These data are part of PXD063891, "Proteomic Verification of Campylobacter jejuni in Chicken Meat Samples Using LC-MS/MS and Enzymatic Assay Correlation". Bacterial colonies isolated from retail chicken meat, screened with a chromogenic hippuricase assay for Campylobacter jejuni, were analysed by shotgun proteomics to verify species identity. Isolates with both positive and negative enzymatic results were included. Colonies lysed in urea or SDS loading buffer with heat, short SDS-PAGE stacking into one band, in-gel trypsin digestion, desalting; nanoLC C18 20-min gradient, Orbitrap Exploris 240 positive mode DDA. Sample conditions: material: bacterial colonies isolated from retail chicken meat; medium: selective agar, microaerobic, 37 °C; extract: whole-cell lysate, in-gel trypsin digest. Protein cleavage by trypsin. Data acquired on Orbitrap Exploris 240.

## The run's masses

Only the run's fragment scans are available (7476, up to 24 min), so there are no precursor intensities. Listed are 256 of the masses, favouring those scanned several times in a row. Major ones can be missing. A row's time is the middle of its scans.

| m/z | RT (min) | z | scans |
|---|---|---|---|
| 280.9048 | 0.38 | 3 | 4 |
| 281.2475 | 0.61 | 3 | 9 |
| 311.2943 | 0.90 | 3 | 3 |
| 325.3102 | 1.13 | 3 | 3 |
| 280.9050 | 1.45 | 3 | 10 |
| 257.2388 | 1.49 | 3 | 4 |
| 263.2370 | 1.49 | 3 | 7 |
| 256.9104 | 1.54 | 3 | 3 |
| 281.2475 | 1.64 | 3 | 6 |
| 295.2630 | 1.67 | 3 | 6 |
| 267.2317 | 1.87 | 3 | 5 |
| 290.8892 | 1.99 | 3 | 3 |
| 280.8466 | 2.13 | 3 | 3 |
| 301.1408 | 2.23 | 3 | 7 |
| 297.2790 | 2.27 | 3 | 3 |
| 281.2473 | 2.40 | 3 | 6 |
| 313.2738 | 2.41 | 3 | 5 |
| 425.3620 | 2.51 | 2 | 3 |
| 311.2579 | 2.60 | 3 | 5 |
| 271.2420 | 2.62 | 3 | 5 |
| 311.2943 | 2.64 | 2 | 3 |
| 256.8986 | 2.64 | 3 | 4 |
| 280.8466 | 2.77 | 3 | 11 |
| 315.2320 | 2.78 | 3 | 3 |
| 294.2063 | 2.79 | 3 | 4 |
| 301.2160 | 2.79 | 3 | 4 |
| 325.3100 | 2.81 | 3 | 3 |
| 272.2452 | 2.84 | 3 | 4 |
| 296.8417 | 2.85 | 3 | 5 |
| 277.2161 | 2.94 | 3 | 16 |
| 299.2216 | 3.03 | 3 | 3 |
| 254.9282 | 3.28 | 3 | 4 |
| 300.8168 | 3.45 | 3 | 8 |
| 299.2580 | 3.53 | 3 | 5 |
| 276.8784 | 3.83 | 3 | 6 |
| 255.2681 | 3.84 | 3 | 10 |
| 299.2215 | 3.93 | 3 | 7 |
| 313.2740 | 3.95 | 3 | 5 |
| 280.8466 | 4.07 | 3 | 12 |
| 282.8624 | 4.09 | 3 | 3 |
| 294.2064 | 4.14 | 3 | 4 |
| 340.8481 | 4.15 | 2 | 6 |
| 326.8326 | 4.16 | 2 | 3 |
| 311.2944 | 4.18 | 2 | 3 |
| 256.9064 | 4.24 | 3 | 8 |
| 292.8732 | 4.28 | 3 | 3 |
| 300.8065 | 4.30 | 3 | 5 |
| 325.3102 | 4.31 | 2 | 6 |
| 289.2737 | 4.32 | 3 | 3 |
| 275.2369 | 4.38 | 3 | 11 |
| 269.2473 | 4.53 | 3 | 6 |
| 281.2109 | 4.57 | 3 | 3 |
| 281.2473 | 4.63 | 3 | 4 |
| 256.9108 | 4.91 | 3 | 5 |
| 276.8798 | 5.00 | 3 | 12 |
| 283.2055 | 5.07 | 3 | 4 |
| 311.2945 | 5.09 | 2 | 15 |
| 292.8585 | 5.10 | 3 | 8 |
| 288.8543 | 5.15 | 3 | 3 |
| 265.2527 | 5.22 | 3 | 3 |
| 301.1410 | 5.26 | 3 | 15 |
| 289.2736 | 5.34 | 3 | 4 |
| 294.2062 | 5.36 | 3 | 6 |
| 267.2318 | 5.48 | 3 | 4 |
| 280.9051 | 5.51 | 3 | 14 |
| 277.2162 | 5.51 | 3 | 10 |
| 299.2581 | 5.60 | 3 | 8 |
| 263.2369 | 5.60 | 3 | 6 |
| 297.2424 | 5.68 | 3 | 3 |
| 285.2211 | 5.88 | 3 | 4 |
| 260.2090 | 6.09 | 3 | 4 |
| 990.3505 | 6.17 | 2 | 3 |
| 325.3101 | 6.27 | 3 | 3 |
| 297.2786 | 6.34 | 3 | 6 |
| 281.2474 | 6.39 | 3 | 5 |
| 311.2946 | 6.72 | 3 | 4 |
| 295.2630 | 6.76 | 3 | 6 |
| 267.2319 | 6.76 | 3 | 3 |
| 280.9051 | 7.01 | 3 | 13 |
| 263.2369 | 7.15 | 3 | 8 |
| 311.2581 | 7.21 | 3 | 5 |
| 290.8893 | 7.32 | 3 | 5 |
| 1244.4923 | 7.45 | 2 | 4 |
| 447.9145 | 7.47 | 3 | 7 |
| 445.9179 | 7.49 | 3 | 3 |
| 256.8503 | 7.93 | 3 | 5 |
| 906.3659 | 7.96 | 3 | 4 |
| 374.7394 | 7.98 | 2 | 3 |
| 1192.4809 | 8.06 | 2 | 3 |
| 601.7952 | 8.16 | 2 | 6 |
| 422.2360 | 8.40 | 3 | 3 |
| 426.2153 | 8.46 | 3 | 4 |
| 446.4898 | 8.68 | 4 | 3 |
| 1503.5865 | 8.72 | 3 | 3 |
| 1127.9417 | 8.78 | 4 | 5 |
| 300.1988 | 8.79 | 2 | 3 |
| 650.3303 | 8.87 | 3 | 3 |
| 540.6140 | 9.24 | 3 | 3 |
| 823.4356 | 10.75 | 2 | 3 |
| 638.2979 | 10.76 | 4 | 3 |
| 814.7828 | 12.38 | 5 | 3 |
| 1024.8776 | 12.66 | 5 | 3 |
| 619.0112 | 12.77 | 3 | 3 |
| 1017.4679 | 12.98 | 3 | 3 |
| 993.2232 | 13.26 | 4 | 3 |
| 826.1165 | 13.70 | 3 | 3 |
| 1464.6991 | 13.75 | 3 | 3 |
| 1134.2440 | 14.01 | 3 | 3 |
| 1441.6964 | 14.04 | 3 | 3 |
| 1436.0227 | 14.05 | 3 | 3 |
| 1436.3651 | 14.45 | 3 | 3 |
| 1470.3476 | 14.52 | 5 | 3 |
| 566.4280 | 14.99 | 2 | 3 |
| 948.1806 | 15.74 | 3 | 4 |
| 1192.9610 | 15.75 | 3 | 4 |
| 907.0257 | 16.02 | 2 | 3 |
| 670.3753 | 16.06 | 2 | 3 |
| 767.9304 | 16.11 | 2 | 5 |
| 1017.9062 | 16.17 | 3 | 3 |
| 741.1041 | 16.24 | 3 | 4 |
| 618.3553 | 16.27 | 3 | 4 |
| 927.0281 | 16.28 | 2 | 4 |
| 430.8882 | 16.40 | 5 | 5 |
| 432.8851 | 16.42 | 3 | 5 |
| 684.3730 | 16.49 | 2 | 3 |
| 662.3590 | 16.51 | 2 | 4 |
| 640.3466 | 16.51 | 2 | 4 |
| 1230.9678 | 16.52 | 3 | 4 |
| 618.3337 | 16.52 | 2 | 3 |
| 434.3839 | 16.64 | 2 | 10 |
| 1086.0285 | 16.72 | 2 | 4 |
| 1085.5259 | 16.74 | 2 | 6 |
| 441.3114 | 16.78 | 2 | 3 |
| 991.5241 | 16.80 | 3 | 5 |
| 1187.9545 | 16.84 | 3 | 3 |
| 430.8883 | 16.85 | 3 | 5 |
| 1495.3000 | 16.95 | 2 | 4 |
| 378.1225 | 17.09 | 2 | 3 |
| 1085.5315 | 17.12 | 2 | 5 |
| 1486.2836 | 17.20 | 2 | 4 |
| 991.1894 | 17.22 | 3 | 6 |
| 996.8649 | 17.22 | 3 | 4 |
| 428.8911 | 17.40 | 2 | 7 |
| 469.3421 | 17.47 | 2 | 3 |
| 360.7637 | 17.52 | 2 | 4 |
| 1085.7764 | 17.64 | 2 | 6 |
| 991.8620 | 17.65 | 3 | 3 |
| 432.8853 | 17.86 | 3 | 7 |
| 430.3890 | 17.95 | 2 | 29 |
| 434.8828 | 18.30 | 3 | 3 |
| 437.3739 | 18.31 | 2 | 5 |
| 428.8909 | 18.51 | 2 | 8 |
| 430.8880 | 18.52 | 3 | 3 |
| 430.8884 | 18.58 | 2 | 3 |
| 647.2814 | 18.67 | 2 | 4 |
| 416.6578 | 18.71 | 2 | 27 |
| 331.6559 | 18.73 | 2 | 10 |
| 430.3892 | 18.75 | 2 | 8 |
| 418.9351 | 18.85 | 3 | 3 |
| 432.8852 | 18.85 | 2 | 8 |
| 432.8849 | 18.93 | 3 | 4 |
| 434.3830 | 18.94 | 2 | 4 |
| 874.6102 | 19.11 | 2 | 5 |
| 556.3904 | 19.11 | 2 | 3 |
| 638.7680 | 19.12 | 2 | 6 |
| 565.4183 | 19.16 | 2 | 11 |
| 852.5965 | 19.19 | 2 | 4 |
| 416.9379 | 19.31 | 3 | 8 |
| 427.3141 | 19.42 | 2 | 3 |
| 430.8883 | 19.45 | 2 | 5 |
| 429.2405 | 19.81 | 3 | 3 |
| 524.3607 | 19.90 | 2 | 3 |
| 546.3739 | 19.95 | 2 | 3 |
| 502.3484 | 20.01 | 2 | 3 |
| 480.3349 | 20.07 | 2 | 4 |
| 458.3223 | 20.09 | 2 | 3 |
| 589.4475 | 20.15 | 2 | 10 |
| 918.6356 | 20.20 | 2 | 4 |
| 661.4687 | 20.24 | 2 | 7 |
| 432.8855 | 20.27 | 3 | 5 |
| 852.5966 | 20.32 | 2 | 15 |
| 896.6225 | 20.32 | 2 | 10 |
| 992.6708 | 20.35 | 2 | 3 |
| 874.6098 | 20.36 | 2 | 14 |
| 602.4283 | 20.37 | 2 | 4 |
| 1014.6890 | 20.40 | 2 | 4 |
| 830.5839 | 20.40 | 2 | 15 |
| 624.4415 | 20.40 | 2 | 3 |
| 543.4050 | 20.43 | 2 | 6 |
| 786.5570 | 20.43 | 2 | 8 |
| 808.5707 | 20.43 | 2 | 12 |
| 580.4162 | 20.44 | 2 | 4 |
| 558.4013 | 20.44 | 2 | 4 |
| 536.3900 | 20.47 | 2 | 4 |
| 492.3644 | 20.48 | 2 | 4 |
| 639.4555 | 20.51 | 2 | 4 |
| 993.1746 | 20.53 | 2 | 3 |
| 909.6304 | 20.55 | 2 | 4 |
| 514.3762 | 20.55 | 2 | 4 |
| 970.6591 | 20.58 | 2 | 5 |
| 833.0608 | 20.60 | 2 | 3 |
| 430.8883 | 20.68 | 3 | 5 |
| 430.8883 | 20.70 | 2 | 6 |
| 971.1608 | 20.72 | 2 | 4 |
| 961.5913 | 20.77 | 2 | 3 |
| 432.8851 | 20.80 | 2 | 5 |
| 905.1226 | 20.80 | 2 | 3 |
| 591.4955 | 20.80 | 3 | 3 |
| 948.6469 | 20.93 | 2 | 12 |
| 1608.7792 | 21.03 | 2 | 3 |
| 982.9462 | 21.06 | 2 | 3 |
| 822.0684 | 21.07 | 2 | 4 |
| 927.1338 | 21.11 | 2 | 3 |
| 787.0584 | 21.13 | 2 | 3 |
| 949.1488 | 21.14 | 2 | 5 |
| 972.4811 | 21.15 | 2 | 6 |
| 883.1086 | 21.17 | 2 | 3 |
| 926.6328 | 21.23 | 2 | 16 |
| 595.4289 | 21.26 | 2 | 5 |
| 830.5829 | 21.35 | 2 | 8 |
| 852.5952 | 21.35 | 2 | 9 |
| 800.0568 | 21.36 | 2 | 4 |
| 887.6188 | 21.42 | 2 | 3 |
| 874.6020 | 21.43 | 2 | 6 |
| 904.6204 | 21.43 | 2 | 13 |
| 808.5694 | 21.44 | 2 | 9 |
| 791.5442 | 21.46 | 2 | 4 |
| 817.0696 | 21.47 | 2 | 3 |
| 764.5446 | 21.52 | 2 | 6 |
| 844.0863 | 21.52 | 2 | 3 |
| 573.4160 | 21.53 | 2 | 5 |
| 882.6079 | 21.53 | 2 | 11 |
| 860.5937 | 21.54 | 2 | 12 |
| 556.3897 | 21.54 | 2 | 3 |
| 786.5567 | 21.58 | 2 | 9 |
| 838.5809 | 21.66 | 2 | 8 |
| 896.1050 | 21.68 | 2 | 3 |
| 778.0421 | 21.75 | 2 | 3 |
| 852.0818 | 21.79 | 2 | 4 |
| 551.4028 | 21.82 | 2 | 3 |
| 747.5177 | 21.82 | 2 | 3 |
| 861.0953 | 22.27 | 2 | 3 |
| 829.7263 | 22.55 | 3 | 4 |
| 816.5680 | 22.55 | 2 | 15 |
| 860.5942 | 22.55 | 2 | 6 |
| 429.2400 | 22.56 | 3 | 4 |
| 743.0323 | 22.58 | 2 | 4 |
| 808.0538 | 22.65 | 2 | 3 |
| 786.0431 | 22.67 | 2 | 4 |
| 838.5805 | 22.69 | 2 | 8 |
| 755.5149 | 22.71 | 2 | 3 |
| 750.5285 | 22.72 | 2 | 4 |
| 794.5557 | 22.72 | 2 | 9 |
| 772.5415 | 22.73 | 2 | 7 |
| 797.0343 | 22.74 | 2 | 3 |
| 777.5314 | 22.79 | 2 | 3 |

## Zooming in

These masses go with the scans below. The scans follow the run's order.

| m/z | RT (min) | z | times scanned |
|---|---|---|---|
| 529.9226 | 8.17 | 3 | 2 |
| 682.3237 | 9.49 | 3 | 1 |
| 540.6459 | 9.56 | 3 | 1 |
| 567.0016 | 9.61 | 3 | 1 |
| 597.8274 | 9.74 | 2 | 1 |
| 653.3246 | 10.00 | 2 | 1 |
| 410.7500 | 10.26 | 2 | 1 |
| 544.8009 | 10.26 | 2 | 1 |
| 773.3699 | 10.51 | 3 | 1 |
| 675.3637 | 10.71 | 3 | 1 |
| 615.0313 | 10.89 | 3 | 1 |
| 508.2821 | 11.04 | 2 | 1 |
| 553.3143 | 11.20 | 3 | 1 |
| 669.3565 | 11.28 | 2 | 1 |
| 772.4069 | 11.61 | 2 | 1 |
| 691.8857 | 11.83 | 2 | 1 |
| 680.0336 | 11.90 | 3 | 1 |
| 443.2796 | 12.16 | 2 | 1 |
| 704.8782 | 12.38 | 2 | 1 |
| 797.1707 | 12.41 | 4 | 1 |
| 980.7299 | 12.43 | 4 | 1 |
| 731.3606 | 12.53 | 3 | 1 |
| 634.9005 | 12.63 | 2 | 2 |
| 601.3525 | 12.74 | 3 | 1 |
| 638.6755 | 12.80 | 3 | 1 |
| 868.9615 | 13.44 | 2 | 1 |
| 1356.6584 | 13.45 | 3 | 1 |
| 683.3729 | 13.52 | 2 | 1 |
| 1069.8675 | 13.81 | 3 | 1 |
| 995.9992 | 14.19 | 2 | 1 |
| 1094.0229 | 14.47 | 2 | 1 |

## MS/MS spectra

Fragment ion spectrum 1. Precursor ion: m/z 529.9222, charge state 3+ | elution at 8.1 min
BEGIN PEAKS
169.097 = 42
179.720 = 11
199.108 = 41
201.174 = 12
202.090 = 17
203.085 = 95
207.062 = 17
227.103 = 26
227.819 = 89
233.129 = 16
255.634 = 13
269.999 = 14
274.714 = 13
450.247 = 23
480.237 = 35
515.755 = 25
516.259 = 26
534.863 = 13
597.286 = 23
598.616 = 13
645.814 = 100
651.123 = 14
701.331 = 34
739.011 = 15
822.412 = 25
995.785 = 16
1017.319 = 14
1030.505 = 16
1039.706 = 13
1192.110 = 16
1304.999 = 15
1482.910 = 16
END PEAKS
Ions assigned:
450.247 y(4)
822.412 y(7) +DEK
480.237 y(8)^2 +H
1030.505 y(9) +A
515.755 y(9)^2
597.286 y(10)^2 +Y
645.814 y(11)^2 +P
169.097 b(2) +AP
701.331 y(12)-H2O^2
516.259 y(9)^2+i
Peptide: APEPYAHDEKAFGR - 0.99

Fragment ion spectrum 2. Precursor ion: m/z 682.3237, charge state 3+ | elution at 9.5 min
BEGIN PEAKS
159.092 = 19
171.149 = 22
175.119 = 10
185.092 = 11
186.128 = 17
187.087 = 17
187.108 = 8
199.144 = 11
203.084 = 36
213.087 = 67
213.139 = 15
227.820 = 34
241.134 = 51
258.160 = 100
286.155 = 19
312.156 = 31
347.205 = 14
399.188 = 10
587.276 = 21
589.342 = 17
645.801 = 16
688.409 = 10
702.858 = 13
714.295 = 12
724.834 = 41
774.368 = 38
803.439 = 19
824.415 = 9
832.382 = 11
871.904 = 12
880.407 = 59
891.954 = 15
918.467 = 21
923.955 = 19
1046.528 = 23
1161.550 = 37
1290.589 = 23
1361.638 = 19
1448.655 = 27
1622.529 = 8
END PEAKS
Ions assigned:
175.119 y(1) +R
347.205 y(3) +TA
589.342 y(5) +NK
688.409 y(6) +V
803.439 y(7) +D
918.467 y(8) +D
1046.528 y(9) +Q
1161.550 y(10) +D
1290.589 y(11) +E
645.801 y(11)^2
1361.638 y(12) +A
1448.655 y(13) +S
724.834 y(13)^2
774.368 y(14)^2 +V
880.407 y(16)^2 +PD
587.276 y(16)^3
286.155 b(2) +WV
871.904 y(16)-NH3^2
258.160 a(2)
185.092 int(PD-CO)
187.108 int(VS)
213.087 int(PD)
312.156 int(VPD)
399.188 int(PDVS)
159.092 immonium W
Peptide: WVPDVSAEDQDDVNKTAR - 0.99

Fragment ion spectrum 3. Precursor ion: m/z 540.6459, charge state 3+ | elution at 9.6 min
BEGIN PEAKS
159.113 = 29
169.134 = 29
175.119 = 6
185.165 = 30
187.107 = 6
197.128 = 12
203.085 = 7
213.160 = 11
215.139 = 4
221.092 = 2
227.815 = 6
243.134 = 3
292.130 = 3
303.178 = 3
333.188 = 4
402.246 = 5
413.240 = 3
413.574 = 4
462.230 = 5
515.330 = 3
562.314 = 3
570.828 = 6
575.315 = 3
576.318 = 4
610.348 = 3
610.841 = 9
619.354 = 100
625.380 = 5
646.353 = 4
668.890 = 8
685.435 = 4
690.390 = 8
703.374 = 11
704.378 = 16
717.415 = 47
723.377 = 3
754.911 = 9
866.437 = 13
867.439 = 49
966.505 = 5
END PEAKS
Ions assigned:
175.119 y(1) +R
303.178 y(3) +GA
402.246 y(4) +V
515.330 y(5) +I
685.435 y(7) +VA
570.828 y(11)^2
619.354 y(12)^2 +P
668.890 y(13)^2 +V
717.415 y(14)^2 +P
187.107 b(2) +SV
562.314 y(11)-NH3^2
610.348 y(12)-H2O^2
610.841 y(12)-NH3^2
159.113 a(2)
169.134 int(VP-CO)
197.128 int(VP)
Peptide: SVPVPPRSDVAIVGAR - 0.99
Probable second peptide in the scan: IVYGALEGTR (2+), giving b(2) 213.160, y(3) 333.188, y(4) 462.230, y(5) 575.315, y(6) 646.353, y(7) 703.374, y(8) 866.437

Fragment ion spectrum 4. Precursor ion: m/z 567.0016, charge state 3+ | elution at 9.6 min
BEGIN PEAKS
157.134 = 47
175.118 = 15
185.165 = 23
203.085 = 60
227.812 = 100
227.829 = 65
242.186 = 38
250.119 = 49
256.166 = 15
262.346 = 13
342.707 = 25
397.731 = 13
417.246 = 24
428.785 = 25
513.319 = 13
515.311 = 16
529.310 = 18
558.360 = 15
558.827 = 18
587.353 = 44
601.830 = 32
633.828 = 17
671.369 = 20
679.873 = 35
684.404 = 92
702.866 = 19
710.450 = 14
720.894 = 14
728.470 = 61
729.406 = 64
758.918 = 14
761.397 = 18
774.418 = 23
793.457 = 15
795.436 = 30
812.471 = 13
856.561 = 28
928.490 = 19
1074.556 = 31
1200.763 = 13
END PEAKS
Ions assigned:
417.246 y(4)
587.353 y(6) +GL
684.404 y(7) +P
342.707 y(7)^2
812.471 y(8) +Q
1074.556 y(10) +FD
601.830 y(11)^2 +K
679.873 y(13)^2 +GV
729.406 y(14)^2 +V
793.457 y(15)^2 +K
529.310 y(15)^3
242.186 b(2) +LK
795.436 y(8)-NH3
671.369 y(13)-NH3^2
720.894 y(14)-NH3^2
256.166 int(VGV)
Peptide: LKVGVKFDQPGLGNVK - 0.99

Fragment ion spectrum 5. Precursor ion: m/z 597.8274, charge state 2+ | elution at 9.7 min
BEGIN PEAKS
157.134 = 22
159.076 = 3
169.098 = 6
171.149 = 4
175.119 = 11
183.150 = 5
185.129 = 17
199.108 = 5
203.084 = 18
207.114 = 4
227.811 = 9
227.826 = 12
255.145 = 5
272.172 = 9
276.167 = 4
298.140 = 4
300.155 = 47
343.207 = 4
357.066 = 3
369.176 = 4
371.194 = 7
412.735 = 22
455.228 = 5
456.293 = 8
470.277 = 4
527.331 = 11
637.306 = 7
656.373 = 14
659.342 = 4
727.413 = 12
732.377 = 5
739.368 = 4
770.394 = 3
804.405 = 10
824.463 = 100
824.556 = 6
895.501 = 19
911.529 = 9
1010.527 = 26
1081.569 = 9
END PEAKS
Ions assigned:
175.119 y(1) +R
272.172 y(2) +P
343.207 y(3) +A
456.293 y(4) +L
527.331 y(5) +A
656.373 y(6) +E
727.413 y(7) +A
824.463 y(8) +P
412.735 y(8)^2
895.501 y(9) +A
1010.527 y(10) +D
1081.569 y(11) +A
185.129 b(2) +LA
300.155 b(3) +D
371.194 b(4) +A
739.368 b(8)
255.145 y(2)-NH3
157.134 a(2)
169.098 int(AP)
298.140 int(PAE)
369.176 int(APAE)
Peptide: LADAPAEALAPR - 0.99

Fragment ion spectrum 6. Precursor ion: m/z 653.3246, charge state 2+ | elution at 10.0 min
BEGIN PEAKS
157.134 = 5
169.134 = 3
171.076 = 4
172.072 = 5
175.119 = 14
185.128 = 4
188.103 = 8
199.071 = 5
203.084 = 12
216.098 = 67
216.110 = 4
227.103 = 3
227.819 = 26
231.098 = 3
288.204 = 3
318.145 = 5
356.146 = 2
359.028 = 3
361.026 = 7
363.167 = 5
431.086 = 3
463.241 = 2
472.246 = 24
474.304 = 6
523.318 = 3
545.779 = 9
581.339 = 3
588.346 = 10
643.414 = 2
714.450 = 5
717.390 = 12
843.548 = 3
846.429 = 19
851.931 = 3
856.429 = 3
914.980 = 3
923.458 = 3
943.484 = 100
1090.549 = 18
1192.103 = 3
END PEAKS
Ions assigned:
175.119 y(1) +R
288.204 y(2) +L
474.304 y(4) +SV
588.346 y(5) +N
717.390 y(6) +E
846.429 y(7) +E
943.484 y(8) +P
472.246 y(8)^2
1090.549 y(9) +F
545.779 y(9)^2
216.098 b(2) +TN
363.167 b(3) +F
463.241 y(8)-H2O^2
199.071 b(2)-NH3
188.103 a(2)
227.103 int(PE)
356.146 int(PEE)
Peptide: TNFPEENSVLR - 0.99

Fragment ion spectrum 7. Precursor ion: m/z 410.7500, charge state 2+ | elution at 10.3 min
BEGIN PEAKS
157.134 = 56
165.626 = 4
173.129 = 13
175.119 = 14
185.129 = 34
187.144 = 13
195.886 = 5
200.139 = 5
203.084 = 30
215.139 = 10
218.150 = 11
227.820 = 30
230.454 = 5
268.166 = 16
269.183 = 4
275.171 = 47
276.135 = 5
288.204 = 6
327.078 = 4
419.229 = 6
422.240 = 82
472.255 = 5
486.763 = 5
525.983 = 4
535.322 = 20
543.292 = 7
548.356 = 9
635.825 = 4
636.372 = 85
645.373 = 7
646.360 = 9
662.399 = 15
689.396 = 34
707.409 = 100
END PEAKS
Ions assigned:
218.150 y(2) +AK
275.171 y(3) +G
422.240 y(4) +F
535.322 y(5) +I
268.166 y(5)^2
636.372 y(6) +T
707.409 y(7) +A
185.129 b(2) +IA
200.139 y(2)-H2O
689.396 y(7)-H2O
157.134 a(2)
187.144 int(TI-CO)
215.139 int(TI)
276.135 int(FGA)
419.229 int(TIFG)
Peptide: IATIFGAK - 0.99

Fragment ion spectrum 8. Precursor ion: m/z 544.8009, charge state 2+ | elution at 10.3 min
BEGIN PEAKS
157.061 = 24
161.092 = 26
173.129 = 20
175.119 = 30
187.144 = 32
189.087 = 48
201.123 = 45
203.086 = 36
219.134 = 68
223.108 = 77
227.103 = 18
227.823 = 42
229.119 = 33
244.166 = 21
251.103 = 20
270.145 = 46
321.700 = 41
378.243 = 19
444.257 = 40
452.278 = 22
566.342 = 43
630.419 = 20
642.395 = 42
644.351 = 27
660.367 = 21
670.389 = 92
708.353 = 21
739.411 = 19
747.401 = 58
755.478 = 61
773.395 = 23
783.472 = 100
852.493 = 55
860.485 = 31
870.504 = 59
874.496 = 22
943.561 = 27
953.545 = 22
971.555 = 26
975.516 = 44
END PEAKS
Ions assigned:
175.119 y(1) +R
660.367 y(6)
747.401 y(7) +S
860.485 y(8) +L
975.516 y(9) +D
229.119 b(2) +ID
201.123 a(2)
Peptide: IDLSTDVVAR - 0.98

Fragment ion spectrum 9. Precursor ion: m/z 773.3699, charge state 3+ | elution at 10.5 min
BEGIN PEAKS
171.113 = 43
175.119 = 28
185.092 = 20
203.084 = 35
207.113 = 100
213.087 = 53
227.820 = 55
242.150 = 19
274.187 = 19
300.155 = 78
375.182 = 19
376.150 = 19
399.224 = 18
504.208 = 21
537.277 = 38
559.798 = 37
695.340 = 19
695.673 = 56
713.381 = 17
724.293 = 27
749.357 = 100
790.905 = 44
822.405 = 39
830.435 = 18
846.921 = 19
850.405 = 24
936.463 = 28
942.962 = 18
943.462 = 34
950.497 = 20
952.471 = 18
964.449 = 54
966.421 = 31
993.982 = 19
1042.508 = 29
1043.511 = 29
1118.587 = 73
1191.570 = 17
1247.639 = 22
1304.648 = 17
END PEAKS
Ions assigned:
822.405 y(7)
950.497 y(8) +K
1118.587 y(10) +PA
559.798 y(10)^2
1247.639 y(11) +E
790.905 y(14)^2 +GYL
936.463 y(16)^2 +YQ
993.982 y(17)^2 +D
1042.508 y(18)^2 +P
695.340 y(18)^3
207.113 a(2)
376.150 int(YPD)
504.208 int(PDYQ)
724.293 int(PDYQGY)
Peptide: AYPDYQGYLEPAKTDTVQMK - 0.90

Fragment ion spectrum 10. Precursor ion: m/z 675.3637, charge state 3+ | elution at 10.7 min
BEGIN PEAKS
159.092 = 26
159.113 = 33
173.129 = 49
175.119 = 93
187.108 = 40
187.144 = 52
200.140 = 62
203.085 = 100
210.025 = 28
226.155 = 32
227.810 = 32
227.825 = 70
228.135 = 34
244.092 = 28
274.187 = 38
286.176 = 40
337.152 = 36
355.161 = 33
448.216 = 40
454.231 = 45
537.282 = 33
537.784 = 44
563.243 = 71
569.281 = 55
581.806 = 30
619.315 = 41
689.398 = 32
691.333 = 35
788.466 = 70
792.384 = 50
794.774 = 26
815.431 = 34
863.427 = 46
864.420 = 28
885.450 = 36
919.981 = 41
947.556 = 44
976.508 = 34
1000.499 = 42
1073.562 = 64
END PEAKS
Ions assigned:
175.119 y(1) +R
689.398 y(7)
788.466 y(8) +V
244.092 b(3) +DAG
1000.499 b(10)
569.281 b(11)^2 +H
Peptide: DAGVSVKDIDHVVLVGGSTR - 0.90

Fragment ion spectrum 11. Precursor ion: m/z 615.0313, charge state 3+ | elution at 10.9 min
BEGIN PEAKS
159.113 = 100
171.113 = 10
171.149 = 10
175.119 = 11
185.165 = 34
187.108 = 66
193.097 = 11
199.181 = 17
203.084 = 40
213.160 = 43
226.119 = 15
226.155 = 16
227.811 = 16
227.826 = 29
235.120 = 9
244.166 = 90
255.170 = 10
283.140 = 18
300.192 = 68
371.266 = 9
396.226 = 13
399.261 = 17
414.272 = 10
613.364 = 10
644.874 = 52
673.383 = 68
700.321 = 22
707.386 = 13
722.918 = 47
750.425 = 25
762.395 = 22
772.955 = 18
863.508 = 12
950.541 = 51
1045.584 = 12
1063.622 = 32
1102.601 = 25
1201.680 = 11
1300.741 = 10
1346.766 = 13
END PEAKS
Ions assigned:
244.166 y(2) +PK
414.272 y(4) +GL
613.364 y(6) +QA
750.425 y(7) +H
863.508 y(8) +L
950.541 y(9) +S
1063.622 y(10) +L
644.874 y(12)^2 +PQ
673.383 y(13)^2 +G
722.918 y(14)^2 +V
187.108 b(2) +SV
300.192 b(3) +I
399.261 b(4) +V
226.155 y(2)-H2O
159.113 a(2)
371.266 a(4)
171.113 int(GL)
185.165 int(VI-CO)
213.160 int(VI)
226.119 int(PQ)
283.140 int(GPQ)
396.226 int(GPQL)
Peptide: SVIVVGPQLSLHQAGLPK - 0.99

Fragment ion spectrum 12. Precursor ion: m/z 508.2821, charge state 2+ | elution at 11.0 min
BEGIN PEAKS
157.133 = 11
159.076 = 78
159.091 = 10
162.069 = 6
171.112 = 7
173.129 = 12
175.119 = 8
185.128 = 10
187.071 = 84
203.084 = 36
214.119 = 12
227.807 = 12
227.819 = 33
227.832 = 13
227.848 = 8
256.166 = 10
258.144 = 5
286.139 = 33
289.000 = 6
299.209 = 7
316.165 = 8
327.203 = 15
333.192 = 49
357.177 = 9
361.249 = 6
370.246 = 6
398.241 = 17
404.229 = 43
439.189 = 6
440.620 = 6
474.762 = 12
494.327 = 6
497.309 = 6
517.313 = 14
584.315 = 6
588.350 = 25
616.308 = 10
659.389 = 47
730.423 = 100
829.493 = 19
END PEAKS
Ions assigned:
333.192 y(2) +WK
404.229 y(3) +A
517.313 y(4) +I
588.350 y(5) +A
659.389 y(6) +A
730.423 y(7) +A
829.493 y(8) +V
187.071 b(2) +DA
286.139 b(3) +V
357.177 b(4) +A
316.165 y(2)-NH3
159.076 a(2)
258.144 a(3)
157.133 int(AI-CO)
171.112 int(AV)
185.128 int(AI)
214.119 int(AAA)
256.166 int(AAI)
327.203 int(AAAI)
159.091 immonium W
Peptide: DAVAAAIAWK - 0.99

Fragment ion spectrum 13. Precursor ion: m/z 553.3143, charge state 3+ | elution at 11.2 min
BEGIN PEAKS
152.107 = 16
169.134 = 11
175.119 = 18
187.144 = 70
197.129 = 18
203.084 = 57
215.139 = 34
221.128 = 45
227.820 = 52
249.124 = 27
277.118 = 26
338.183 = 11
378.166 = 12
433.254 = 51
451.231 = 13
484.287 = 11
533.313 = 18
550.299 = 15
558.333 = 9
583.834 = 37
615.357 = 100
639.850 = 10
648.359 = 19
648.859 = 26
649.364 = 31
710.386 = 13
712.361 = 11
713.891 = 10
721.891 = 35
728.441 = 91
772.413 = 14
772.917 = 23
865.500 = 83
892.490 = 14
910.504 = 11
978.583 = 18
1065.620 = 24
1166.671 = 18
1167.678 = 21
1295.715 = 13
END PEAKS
Ions assigned:
175.119 y(1) +R
451.231 y(3) +FE
550.299 y(4) +V
649.364 y(5) +V
772.917 y(13)^2
484.287 b(4)
710.386 b(6) +PE
910.504 b(8) +LS
892.490 b(8)-H2O
Peptide: LVRDPELSVVVFER - 0.90
Probable second peptide in the scan: LTFETSLHLGNGIVR (3+), giving b(2) 215.139, y(5) 558.333, y(6) 615.357, y(7) 728.441, y(8) 865.500, y(9) 978.583, y(10) 1065.620, y(11) 1166.671, y(12) 1295.715

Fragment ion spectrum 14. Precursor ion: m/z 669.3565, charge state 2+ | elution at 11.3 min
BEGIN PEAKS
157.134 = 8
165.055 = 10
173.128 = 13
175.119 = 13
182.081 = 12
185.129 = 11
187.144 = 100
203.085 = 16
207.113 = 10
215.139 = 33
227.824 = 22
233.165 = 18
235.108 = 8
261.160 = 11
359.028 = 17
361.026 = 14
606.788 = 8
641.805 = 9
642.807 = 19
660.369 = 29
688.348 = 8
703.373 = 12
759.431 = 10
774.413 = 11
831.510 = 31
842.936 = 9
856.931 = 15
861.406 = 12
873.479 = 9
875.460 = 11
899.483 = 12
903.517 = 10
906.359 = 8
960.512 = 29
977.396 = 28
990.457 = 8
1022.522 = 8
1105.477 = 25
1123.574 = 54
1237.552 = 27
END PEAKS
Ions assigned:
175.119 y(1) +R
660.369 y(6)
759.431 y(7) +V
873.479 y(8) +N
960.512 y(9) +S
1123.574 y(10) +Y
215.139 b(2) +TI
187.144 a(2)
Peptide: TIYSNVSELVGR - 0.99
Probable second peptide in the scan: IAMFTAAEVAASR (2+), giving b(2) 185.129, y(7) 703.373, y(8) 774.413, y(9) 875.460, y(10) 1022.522

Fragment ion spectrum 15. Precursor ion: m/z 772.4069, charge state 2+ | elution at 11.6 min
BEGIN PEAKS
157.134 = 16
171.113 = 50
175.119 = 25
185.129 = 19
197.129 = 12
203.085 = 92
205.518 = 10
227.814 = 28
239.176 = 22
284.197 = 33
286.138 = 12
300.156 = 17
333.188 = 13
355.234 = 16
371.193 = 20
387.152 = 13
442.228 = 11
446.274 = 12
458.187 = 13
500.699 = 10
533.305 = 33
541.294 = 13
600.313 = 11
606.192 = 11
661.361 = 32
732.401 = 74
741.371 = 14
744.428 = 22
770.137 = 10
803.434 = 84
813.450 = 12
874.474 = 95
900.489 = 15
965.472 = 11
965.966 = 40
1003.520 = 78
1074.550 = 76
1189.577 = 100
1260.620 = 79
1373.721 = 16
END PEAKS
Ions assigned: no ion series assigned
Peptide: unassigned

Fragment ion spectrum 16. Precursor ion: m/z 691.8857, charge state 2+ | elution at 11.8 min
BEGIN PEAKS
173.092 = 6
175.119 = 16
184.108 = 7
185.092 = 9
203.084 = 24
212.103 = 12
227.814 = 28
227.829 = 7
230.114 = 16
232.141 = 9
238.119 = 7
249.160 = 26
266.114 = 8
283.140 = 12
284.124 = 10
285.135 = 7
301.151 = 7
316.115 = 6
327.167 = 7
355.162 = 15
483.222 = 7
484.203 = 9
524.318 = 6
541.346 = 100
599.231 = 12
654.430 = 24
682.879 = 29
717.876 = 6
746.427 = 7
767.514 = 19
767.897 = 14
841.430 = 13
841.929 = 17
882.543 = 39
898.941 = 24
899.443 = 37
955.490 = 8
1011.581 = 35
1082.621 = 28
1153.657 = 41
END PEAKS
Ions assigned:
175.119 y(1) +R
232.141 y(2) +G
541.346 y(5) +PLV
654.430 y(6) +I
767.514 y(7) +L
882.543 y(8) +D
1011.581 y(9) +E
1082.621 y(10) +A
1153.657 y(11) +A
230.114 b(2) +QT
301.151 b(3) +A
524.318 y(5)-NH3
212.103 b(2)-H2O
283.140 b(3)-H2O
284.124 b(3)-NH3
355.162 b(4)-NH3
483.222 b(5)-H2O
484.203 b(5)-NH3
599.231 b(6)-NH3
682.879 precursor-H2O^2
173.092 int(TA)
316.115 int(AED)
Peptide: QTAAEDLIPLVGR - 0.99

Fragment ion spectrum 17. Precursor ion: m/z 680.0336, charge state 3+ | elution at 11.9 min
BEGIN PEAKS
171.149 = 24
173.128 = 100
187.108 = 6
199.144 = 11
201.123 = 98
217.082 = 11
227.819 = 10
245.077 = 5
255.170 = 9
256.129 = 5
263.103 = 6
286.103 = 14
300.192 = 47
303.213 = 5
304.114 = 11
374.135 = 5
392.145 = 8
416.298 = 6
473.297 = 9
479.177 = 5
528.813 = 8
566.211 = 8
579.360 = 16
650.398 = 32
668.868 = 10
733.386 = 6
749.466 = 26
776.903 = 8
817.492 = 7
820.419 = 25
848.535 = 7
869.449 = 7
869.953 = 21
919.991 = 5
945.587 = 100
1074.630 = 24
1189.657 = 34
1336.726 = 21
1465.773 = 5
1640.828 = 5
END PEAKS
Ions assigned:
303.213 y(2) +RK
416.298 y(3) +L
579.360 y(4) +Y
650.398 y(5) +A
749.466 y(6) +V
848.535 y(7) +V
945.587 y(8) +P
473.297 y(8)^2
1074.630 y(9) +E
1189.657 y(10) +D
1336.726 y(11) +F
668.868 y(11)^2
1465.773 y(12) +E
733.386 y(12)^2
776.903 y(13)^2 +S
820.419 y(14)^2 +S
869.953 y(15)^2 +V
201.123 b(2) +SL
300.192 b(3) +V
528.813 y(9)-H2O^2
173.128 a(2)
171.149 int(VV-CO)
187.108 int(VS)
199.144 int(VV)
217.082 int(SE)
245.077 int(DE)
263.103 int(FD)
286.103 int(SSE-H2O)
304.114 int(SSE)
374.135 int(EFD-H2O)
392.145 int(EFD)
479.177 int(SEFD)
Peptide: SLVVSSEFDEPVVAYLRK - 0.99

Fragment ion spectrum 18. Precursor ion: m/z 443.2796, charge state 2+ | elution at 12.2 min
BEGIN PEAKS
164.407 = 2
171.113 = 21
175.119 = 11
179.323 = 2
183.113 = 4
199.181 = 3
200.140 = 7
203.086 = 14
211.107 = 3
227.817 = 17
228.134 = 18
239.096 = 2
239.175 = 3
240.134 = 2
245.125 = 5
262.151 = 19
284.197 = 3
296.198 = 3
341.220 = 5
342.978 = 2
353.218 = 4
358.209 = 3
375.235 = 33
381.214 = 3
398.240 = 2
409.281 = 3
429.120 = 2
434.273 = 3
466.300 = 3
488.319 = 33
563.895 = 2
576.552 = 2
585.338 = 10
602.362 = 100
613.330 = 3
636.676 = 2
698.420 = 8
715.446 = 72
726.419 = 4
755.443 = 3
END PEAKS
Ions assigned:
175.119 y(1) +R
262.151 y(2) +S
375.235 y(3) +L
488.319 y(4) +L
602.362 y(5) +N
715.446 y(6) +L
171.113 b(2) +GL
284.197 b(3) +L
398.240 b(4) +N
245.125 y(2)-NH3
358.209 y(3)-NH3
585.338 y(5)-NH3
698.420 y(6)-NH3
381.214 b(4)-NH3
434.273 precursor-H2O^2
200.140 int(LN-CO)
228.134 int(LN)
341.220 int(LLN)
Peptide: GLLNLLSR - 0.99

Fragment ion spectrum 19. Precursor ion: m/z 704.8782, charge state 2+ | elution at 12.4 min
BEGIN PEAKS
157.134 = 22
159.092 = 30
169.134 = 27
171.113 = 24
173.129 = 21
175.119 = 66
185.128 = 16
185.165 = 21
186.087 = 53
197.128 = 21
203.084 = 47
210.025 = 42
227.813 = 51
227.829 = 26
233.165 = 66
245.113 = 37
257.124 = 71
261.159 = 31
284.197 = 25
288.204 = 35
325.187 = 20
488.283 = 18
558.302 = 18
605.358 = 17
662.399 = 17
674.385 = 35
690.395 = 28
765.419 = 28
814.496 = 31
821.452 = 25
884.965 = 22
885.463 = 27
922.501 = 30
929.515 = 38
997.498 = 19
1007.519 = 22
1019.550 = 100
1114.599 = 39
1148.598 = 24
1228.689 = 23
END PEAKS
Ions assigned:
175.119 y(1) +R
488.283 y(4) +LAE
674.385 y(6) +SV
821.452 y(7) +F
922.501 y(8) +T
1019.550 y(9) +P
1148.598 y(10) +E
261.159 b(2) +LF
233.165 a(2)
284.197 int(VLA)
Peptide: LFEPTFSVLAER - 0.95

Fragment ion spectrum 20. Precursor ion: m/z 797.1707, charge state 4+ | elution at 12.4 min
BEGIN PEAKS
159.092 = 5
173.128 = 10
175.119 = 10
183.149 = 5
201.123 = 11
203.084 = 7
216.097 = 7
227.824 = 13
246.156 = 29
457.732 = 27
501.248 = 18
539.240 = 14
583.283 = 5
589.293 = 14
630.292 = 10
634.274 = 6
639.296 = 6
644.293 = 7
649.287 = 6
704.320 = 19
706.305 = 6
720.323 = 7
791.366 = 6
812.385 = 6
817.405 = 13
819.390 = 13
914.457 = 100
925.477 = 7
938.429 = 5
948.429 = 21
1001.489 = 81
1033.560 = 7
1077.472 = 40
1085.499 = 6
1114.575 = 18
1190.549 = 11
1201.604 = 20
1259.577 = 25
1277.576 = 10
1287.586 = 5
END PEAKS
Ions assigned: no ion series assigned
Peptide: none found

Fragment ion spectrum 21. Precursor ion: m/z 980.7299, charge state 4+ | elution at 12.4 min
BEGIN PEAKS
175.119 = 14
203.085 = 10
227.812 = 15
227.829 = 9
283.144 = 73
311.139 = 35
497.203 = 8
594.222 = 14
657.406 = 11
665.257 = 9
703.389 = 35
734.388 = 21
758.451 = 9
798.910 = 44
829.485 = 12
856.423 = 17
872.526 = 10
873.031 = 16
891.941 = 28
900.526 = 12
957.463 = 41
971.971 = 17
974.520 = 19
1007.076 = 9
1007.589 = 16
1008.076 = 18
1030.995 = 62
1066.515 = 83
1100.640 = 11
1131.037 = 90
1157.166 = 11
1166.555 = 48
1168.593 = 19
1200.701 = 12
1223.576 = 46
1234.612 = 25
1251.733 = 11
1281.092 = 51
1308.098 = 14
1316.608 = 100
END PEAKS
Ions assigned: no ion series assigned
Peptide: not identified

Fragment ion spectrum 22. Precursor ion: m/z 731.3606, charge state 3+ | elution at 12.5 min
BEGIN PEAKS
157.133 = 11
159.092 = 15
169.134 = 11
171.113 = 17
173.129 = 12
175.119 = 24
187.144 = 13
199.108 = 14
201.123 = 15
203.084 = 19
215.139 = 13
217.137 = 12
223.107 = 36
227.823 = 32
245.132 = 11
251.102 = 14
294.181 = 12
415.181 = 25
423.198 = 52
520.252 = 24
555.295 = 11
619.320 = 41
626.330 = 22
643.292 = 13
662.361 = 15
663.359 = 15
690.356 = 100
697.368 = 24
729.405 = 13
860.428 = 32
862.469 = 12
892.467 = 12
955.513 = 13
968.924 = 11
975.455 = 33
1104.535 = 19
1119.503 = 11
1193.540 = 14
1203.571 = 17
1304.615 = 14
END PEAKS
Ions assigned:
294.181 y(2) +FK
555.295 y(4) +NF
626.330 y(5) +A
697.368 y(6) +A
860.428 y(7) +Y
975.455 y(8) +D
1203.571 y(10) +DL
1304.615 y(11) +T
423.198 b(4)
520.252 b(5) +P
619.320 b(6) +V
690.356 b(7) +A
1104.535 b(11)
662.361 a(7)
171.113 int(GL)
199.108 int(PT)
415.181 int(PTTD)
643.292 int(PTTDLD)
Peptide: HGLDPVAPTTDLDYAANFFK - 0.99

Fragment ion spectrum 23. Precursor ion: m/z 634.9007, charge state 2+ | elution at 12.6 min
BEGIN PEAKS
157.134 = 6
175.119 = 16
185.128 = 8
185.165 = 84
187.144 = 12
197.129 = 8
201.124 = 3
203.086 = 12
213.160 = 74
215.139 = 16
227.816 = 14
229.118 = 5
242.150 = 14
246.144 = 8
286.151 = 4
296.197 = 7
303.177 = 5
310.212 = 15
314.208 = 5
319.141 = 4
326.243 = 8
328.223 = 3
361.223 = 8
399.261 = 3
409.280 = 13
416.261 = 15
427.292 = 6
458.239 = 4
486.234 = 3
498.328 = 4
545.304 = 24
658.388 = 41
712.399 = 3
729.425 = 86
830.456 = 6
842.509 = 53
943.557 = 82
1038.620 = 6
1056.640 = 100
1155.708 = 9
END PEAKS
Ions assigned:
175.119 y(1) +R
303.177 y(2) +Q
416.261 y(3) +L
545.304 y(4) +E
658.388 y(5) +L
729.425 y(6) +A
842.509 y(7) +L
943.557 y(8) +T
1056.640 y(9) +L
1155.708 y(10) +V
213.160 b(2) +IV
326.243 b(3) +L
427.292 b(4) +T
286.151 y(2)-NH3
712.399 y(6)-NH3
1038.620 y(9)-H2O
409.280 b(4)-H2O
185.165 a(2)
157.134 int(LA-CO)
185.128 int(LA)
187.144 int(LT-CO)
197.129 int(LT-H2O)
215.139 int(LT)
242.150 int(LQ)
296.197 int(VLT-H2O)
310.212 int(LTL-H2O)
314.208 int(VLT)
328.223 int(LTL)
399.261 int(LTLA)
Peptide: IVLTLALELQR - 0.99

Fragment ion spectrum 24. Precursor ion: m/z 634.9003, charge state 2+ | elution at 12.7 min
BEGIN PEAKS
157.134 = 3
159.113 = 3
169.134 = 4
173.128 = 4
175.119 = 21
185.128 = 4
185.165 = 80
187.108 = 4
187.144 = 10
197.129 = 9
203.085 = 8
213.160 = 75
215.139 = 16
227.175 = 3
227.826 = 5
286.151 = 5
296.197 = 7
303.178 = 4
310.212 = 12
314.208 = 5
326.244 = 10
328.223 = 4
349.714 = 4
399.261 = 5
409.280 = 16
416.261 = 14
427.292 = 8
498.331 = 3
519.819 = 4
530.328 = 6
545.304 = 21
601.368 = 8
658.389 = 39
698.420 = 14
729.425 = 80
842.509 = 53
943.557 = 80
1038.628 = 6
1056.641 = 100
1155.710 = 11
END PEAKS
The same precursor as scan 23 and at about the same time. The peaks in common include that scan's y(3), y(4), y(5), y(6), y(7), y(8), y(9) and y(10).
Ions assigned:
175.119 y(1) +R
303.178 y(2) +Q
416.261 y(3) +L
545.304 y(4) +E
658.389 y(5) +L
729.425 y(6) +A
842.509 y(7) +L
943.557 y(8) +T
1056.641 y(9) +L
1155.710 y(10) +V
213.160 b(2) +IV
326.244 b(3) +L
427.292 b(4) +T
286.151 y(2)-NH3
1038.628 y(9)-H2O
519.819 y(9)-H2O^2
409.280 b(4)-H2O
185.165 a(2)
157.134 int(LA-CO)
185.128 int(LA)
187.144 int(LT-CO)
197.129 int(LT-H2O)
215.139 int(LT)
296.197 int(VLT-H2O)
310.212 int(LTL-H2O)
314.208 int(VLT)
328.223 int(LTL)
399.261 int(LTLA)
Peptide: IVLTLALELQR - 0.99

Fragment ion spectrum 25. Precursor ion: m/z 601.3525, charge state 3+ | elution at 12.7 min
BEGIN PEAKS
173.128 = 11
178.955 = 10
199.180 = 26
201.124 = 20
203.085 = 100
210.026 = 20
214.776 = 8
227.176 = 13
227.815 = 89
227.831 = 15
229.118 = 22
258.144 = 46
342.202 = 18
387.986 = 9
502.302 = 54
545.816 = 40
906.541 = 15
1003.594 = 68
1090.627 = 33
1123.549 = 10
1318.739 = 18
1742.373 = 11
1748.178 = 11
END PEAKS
Ions assigned:
906.541 y(7)
1003.594 y(8) +P
502.302 y(8)^2
1090.627 y(9) +S
545.816 y(9)^2
1318.739 y(11) +DL
258.144 b(3) +SGI
173.128 int(LS-CO)
199.180 int(IL-CO)
201.124 int(LS)
227.176 int(IL)
229.118 int(ID)
342.202 int(LID)
Peptide: SGILIDLSPTEFKLLR - 0.90

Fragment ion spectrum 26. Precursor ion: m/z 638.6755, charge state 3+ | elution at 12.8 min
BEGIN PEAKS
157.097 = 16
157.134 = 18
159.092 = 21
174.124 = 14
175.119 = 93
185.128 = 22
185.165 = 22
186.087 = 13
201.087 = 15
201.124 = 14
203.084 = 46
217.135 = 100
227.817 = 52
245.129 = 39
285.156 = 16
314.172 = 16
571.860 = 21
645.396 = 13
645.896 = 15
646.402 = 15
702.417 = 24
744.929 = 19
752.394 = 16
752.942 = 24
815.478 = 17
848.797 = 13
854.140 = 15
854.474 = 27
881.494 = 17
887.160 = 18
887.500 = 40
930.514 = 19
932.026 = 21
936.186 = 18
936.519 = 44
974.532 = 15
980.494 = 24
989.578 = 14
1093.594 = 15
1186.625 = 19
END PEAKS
Ions assigned:
815.478 y(7)
1186.625 y(11)
245.129 b(2) +ML
217.135 a(2)
Peptide: MLAELAVNDAATFAHLVK - 0.60

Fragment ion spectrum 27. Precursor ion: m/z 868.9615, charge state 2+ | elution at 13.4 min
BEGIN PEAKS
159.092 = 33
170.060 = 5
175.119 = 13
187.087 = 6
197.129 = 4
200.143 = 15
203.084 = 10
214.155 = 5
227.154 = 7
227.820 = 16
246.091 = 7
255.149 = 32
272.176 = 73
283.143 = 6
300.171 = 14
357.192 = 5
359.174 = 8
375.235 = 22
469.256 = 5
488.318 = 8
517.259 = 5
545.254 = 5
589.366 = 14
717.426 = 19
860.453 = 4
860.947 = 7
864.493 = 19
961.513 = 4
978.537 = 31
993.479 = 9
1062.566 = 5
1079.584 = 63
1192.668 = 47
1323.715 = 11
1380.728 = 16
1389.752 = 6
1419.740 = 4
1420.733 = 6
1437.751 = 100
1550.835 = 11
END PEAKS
Ions assigned:
175.119 y(1) +R
375.235 y(3) +SL
488.318 y(4) +I
589.366 y(5) +T
717.426 y(6) +Q
864.493 y(7) +F
978.537 y(8) +N
1079.584 y(9) +T
1192.668 y(10) +L
1323.715 y(11) +M
1380.728 y(12) +G
1437.751 y(13) +G
1550.835 y(14) +L
300.171 b(2) +WL
357.192 b(3) +G
545.254 b(5) +GM
961.513 y(8)-NH3
1062.566 y(9)-NH3
1419.740 y(13)-H2O
1420.733 y(13)-NH3
272.176 a(2)
517.259 a(5)
860.453 precursor-NH3^2
246.091 int(GGM)
359.174 int(LGGM)
159.092 immonium W
Peptide: WLGGMLTNFQTISLR - 0.99

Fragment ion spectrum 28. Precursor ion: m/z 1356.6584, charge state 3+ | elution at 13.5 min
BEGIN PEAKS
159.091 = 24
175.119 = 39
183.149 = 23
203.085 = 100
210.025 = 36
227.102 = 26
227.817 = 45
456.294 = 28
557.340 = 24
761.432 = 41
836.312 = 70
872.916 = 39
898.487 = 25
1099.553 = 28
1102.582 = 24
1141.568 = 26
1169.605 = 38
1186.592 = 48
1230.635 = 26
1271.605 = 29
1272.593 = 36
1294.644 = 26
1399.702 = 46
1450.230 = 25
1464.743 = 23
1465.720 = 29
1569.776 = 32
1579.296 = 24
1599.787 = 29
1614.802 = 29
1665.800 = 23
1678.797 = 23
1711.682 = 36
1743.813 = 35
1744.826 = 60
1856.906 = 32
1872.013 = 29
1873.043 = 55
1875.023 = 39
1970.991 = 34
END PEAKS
Ions assigned:
175.119 y(1) +R
456.294 y(4) +PLA
557.340 y(5) +T
761.432 y(7) +GF
898.487 y(8) +H
1169.605 y(11) +AAE
1743.813 y(16)
1856.906 y(17) +L
1271.605 b(13)
1569.776 y(31)-H2O^2
183.149 a(2)
159.091 immonium W
1744.826 y(16)+i
Peptide: LPEPATMTAGNSTPLTDGASSVLLGSEDWAAEHGFTPLAR - 0.60

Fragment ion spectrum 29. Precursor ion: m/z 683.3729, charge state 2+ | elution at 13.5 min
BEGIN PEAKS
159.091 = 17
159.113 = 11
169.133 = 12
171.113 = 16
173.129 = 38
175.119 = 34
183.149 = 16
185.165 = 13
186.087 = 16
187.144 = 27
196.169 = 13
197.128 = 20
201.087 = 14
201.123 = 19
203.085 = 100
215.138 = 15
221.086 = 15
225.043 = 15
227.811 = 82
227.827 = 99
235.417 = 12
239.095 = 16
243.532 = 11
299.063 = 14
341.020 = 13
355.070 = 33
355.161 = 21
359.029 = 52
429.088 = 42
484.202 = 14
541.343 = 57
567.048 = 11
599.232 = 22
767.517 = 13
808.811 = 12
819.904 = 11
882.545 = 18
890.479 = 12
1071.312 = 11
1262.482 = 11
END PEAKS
Compared with scan 16, this peptide measures about 17.03 Da lighter. Recurring here: that scan's y(1), y(5), y(7) and y(8).
Ions assigned:
175.119 y(1) +R
541.343 y(5)
767.517 y(7) +LI
882.545 y(8) +D
355.161 b(4)
484.202 b(5) +E
599.232 b(6) +D
Peptide: (pyro)-QTAAEDLIPLVGR - 0.90

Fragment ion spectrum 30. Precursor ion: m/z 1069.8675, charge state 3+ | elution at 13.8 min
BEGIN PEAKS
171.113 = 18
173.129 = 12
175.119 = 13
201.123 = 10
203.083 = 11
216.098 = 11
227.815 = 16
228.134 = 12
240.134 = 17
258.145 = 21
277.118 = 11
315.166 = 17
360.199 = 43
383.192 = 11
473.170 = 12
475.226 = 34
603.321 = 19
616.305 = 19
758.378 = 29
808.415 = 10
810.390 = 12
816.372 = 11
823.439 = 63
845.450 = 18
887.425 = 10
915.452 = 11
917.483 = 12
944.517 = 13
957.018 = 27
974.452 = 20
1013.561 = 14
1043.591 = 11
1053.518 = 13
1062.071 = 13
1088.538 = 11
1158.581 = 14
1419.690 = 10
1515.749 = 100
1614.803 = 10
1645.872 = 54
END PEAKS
Ions assigned:
175.119 y(1) +R
360.199 y(3) +GQ
475.226 y(4) +N(deam)
603.321 y(5) +K
845.450 y(7) +EI
944.517 y(8) +V
1043.591 y(9) +V
1515.749 y(13)
758.378 y(13)^2
1614.803 y(14) +V
915.452 y(16)^2 +SQ
1053.518 y(18)^2 +FE
171.113 b(2) +AV
258.145 b(3) +S
240.134 b(3)-H2O
173.129 int(SL-CO)
201.123 int(SL)
216.098 int(SQ)
228.134 int(LN)
277.118 int(FE)
315.166 int(SLN)
473.170 int(PMED)
Peptide: AVSLNLEDFIFESQVPMEDVVEIKN(deam)GQR - 0.90

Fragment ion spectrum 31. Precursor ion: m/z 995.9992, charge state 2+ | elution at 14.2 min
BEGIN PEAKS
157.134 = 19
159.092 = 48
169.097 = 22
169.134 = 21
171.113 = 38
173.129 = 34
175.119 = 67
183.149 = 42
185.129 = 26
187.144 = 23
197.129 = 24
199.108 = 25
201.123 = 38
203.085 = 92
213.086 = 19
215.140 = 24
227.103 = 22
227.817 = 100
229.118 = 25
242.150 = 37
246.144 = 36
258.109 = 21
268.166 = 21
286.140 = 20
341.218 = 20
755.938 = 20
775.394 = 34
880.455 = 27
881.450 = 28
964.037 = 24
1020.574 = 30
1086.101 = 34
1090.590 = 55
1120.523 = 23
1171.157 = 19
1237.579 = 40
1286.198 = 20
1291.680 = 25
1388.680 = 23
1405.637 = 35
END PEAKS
Ions assigned:
246.144 y(2) +VQ
171.113 b(2) +IG
775.394 b(8)
1120.523 b(11) +SEE
1405.637 b(14) +LGD
229.118 y(2)-NH3
Peptide: IGEAFSGISEELGDVGLAVQ - 0.75

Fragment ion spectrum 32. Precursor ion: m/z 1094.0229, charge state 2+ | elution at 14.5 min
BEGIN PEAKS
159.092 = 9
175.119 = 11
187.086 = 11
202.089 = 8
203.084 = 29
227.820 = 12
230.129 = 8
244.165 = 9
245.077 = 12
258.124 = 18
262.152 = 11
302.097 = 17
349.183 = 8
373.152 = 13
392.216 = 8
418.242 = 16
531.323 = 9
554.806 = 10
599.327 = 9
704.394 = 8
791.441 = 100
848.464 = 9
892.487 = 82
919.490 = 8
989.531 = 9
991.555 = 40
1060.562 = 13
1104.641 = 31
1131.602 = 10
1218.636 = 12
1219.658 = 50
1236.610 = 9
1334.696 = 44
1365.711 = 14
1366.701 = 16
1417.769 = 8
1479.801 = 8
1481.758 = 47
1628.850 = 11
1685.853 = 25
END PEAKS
Ions assigned:
175.119 y(1) +R
262.152 y(2) +S
418.242 y(4) +GV
531.323 y(5) +L
791.441 y(7) +PY
892.487 y(8) +T
991.555 y(9) +V
1104.641 y(10) +L
1219.658 y(11) +D
1334.696 y(12) +D
1481.758 y(13) +F
1628.850 y(14) +F
1685.853 y(15) +G
258.124 b(2) +AW
373.152 b(3) +D
230.129 a(2)
245.077 int(DE)
302.097 int(DEG)
159.092 immonium W
Peptide: AWDEGFFDDLVTPYLGVSR - 0.99

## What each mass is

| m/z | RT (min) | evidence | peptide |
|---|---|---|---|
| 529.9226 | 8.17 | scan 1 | APEPYAHDEKAFGR |
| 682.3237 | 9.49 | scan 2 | WVPDVSAEDQDDVNKTAR |
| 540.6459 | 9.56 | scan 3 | SVPVPPRSDVAIVGAR |
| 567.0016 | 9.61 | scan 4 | LKVGVKFDQPGLGNVK |
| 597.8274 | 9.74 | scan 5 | LADAPAEALAPR |
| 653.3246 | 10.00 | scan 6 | TNFPEENSVLR |
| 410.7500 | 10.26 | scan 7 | IATIFGAK |
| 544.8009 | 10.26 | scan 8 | IDLSTDVVAR |
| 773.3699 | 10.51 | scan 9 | AYPDYQGYLEPAKTDTVQMK |
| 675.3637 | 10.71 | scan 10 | DAGVSVKDIDHVVLVGGSTR |
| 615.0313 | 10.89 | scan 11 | SVIVVGPQLSLHQAGLPK |
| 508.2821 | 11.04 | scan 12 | DAVAAAIAWK |
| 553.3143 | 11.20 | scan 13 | LVRDPELSVVVFER |
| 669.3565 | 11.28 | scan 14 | TIYSNVSELVGR |
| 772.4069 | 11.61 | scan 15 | no label |
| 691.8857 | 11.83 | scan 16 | QTAAEDLIPLVGR |
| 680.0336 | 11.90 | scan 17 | SLVVSSEFDEPVVAYLRK |
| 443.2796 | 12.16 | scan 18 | GLLNLLSR |
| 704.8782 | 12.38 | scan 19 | LFEPTFSVLAER |
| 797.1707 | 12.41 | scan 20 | no label |
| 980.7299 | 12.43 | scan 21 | no label |
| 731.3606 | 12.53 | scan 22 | HGLDPVAPTTDLDYAANFFK |
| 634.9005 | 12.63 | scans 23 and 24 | IVLTLALELQR |
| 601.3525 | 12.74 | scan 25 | SGILIDLSPTEFKLLR |
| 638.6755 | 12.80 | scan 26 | MLAELAVNDAATFAHLVK (uncertain) |
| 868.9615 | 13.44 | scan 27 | WLGGMLTNFQTISLR |
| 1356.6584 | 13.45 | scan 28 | LPEPATMTAGNSTPLTDGASSVLLGSEDWAAEHGFTPLAR (uncertain) |
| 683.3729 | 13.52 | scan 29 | (pyro)-QTAAEDLIPLVGR |
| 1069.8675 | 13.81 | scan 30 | AVSLNLEDFIFESQVPMEDVVEIKN(deam)GQR |
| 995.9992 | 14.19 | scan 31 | IGEAFSGISEELGDVGLAVQ (uncertain) |
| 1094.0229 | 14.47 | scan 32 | AWDEGFFDDLVTPYLGVSR |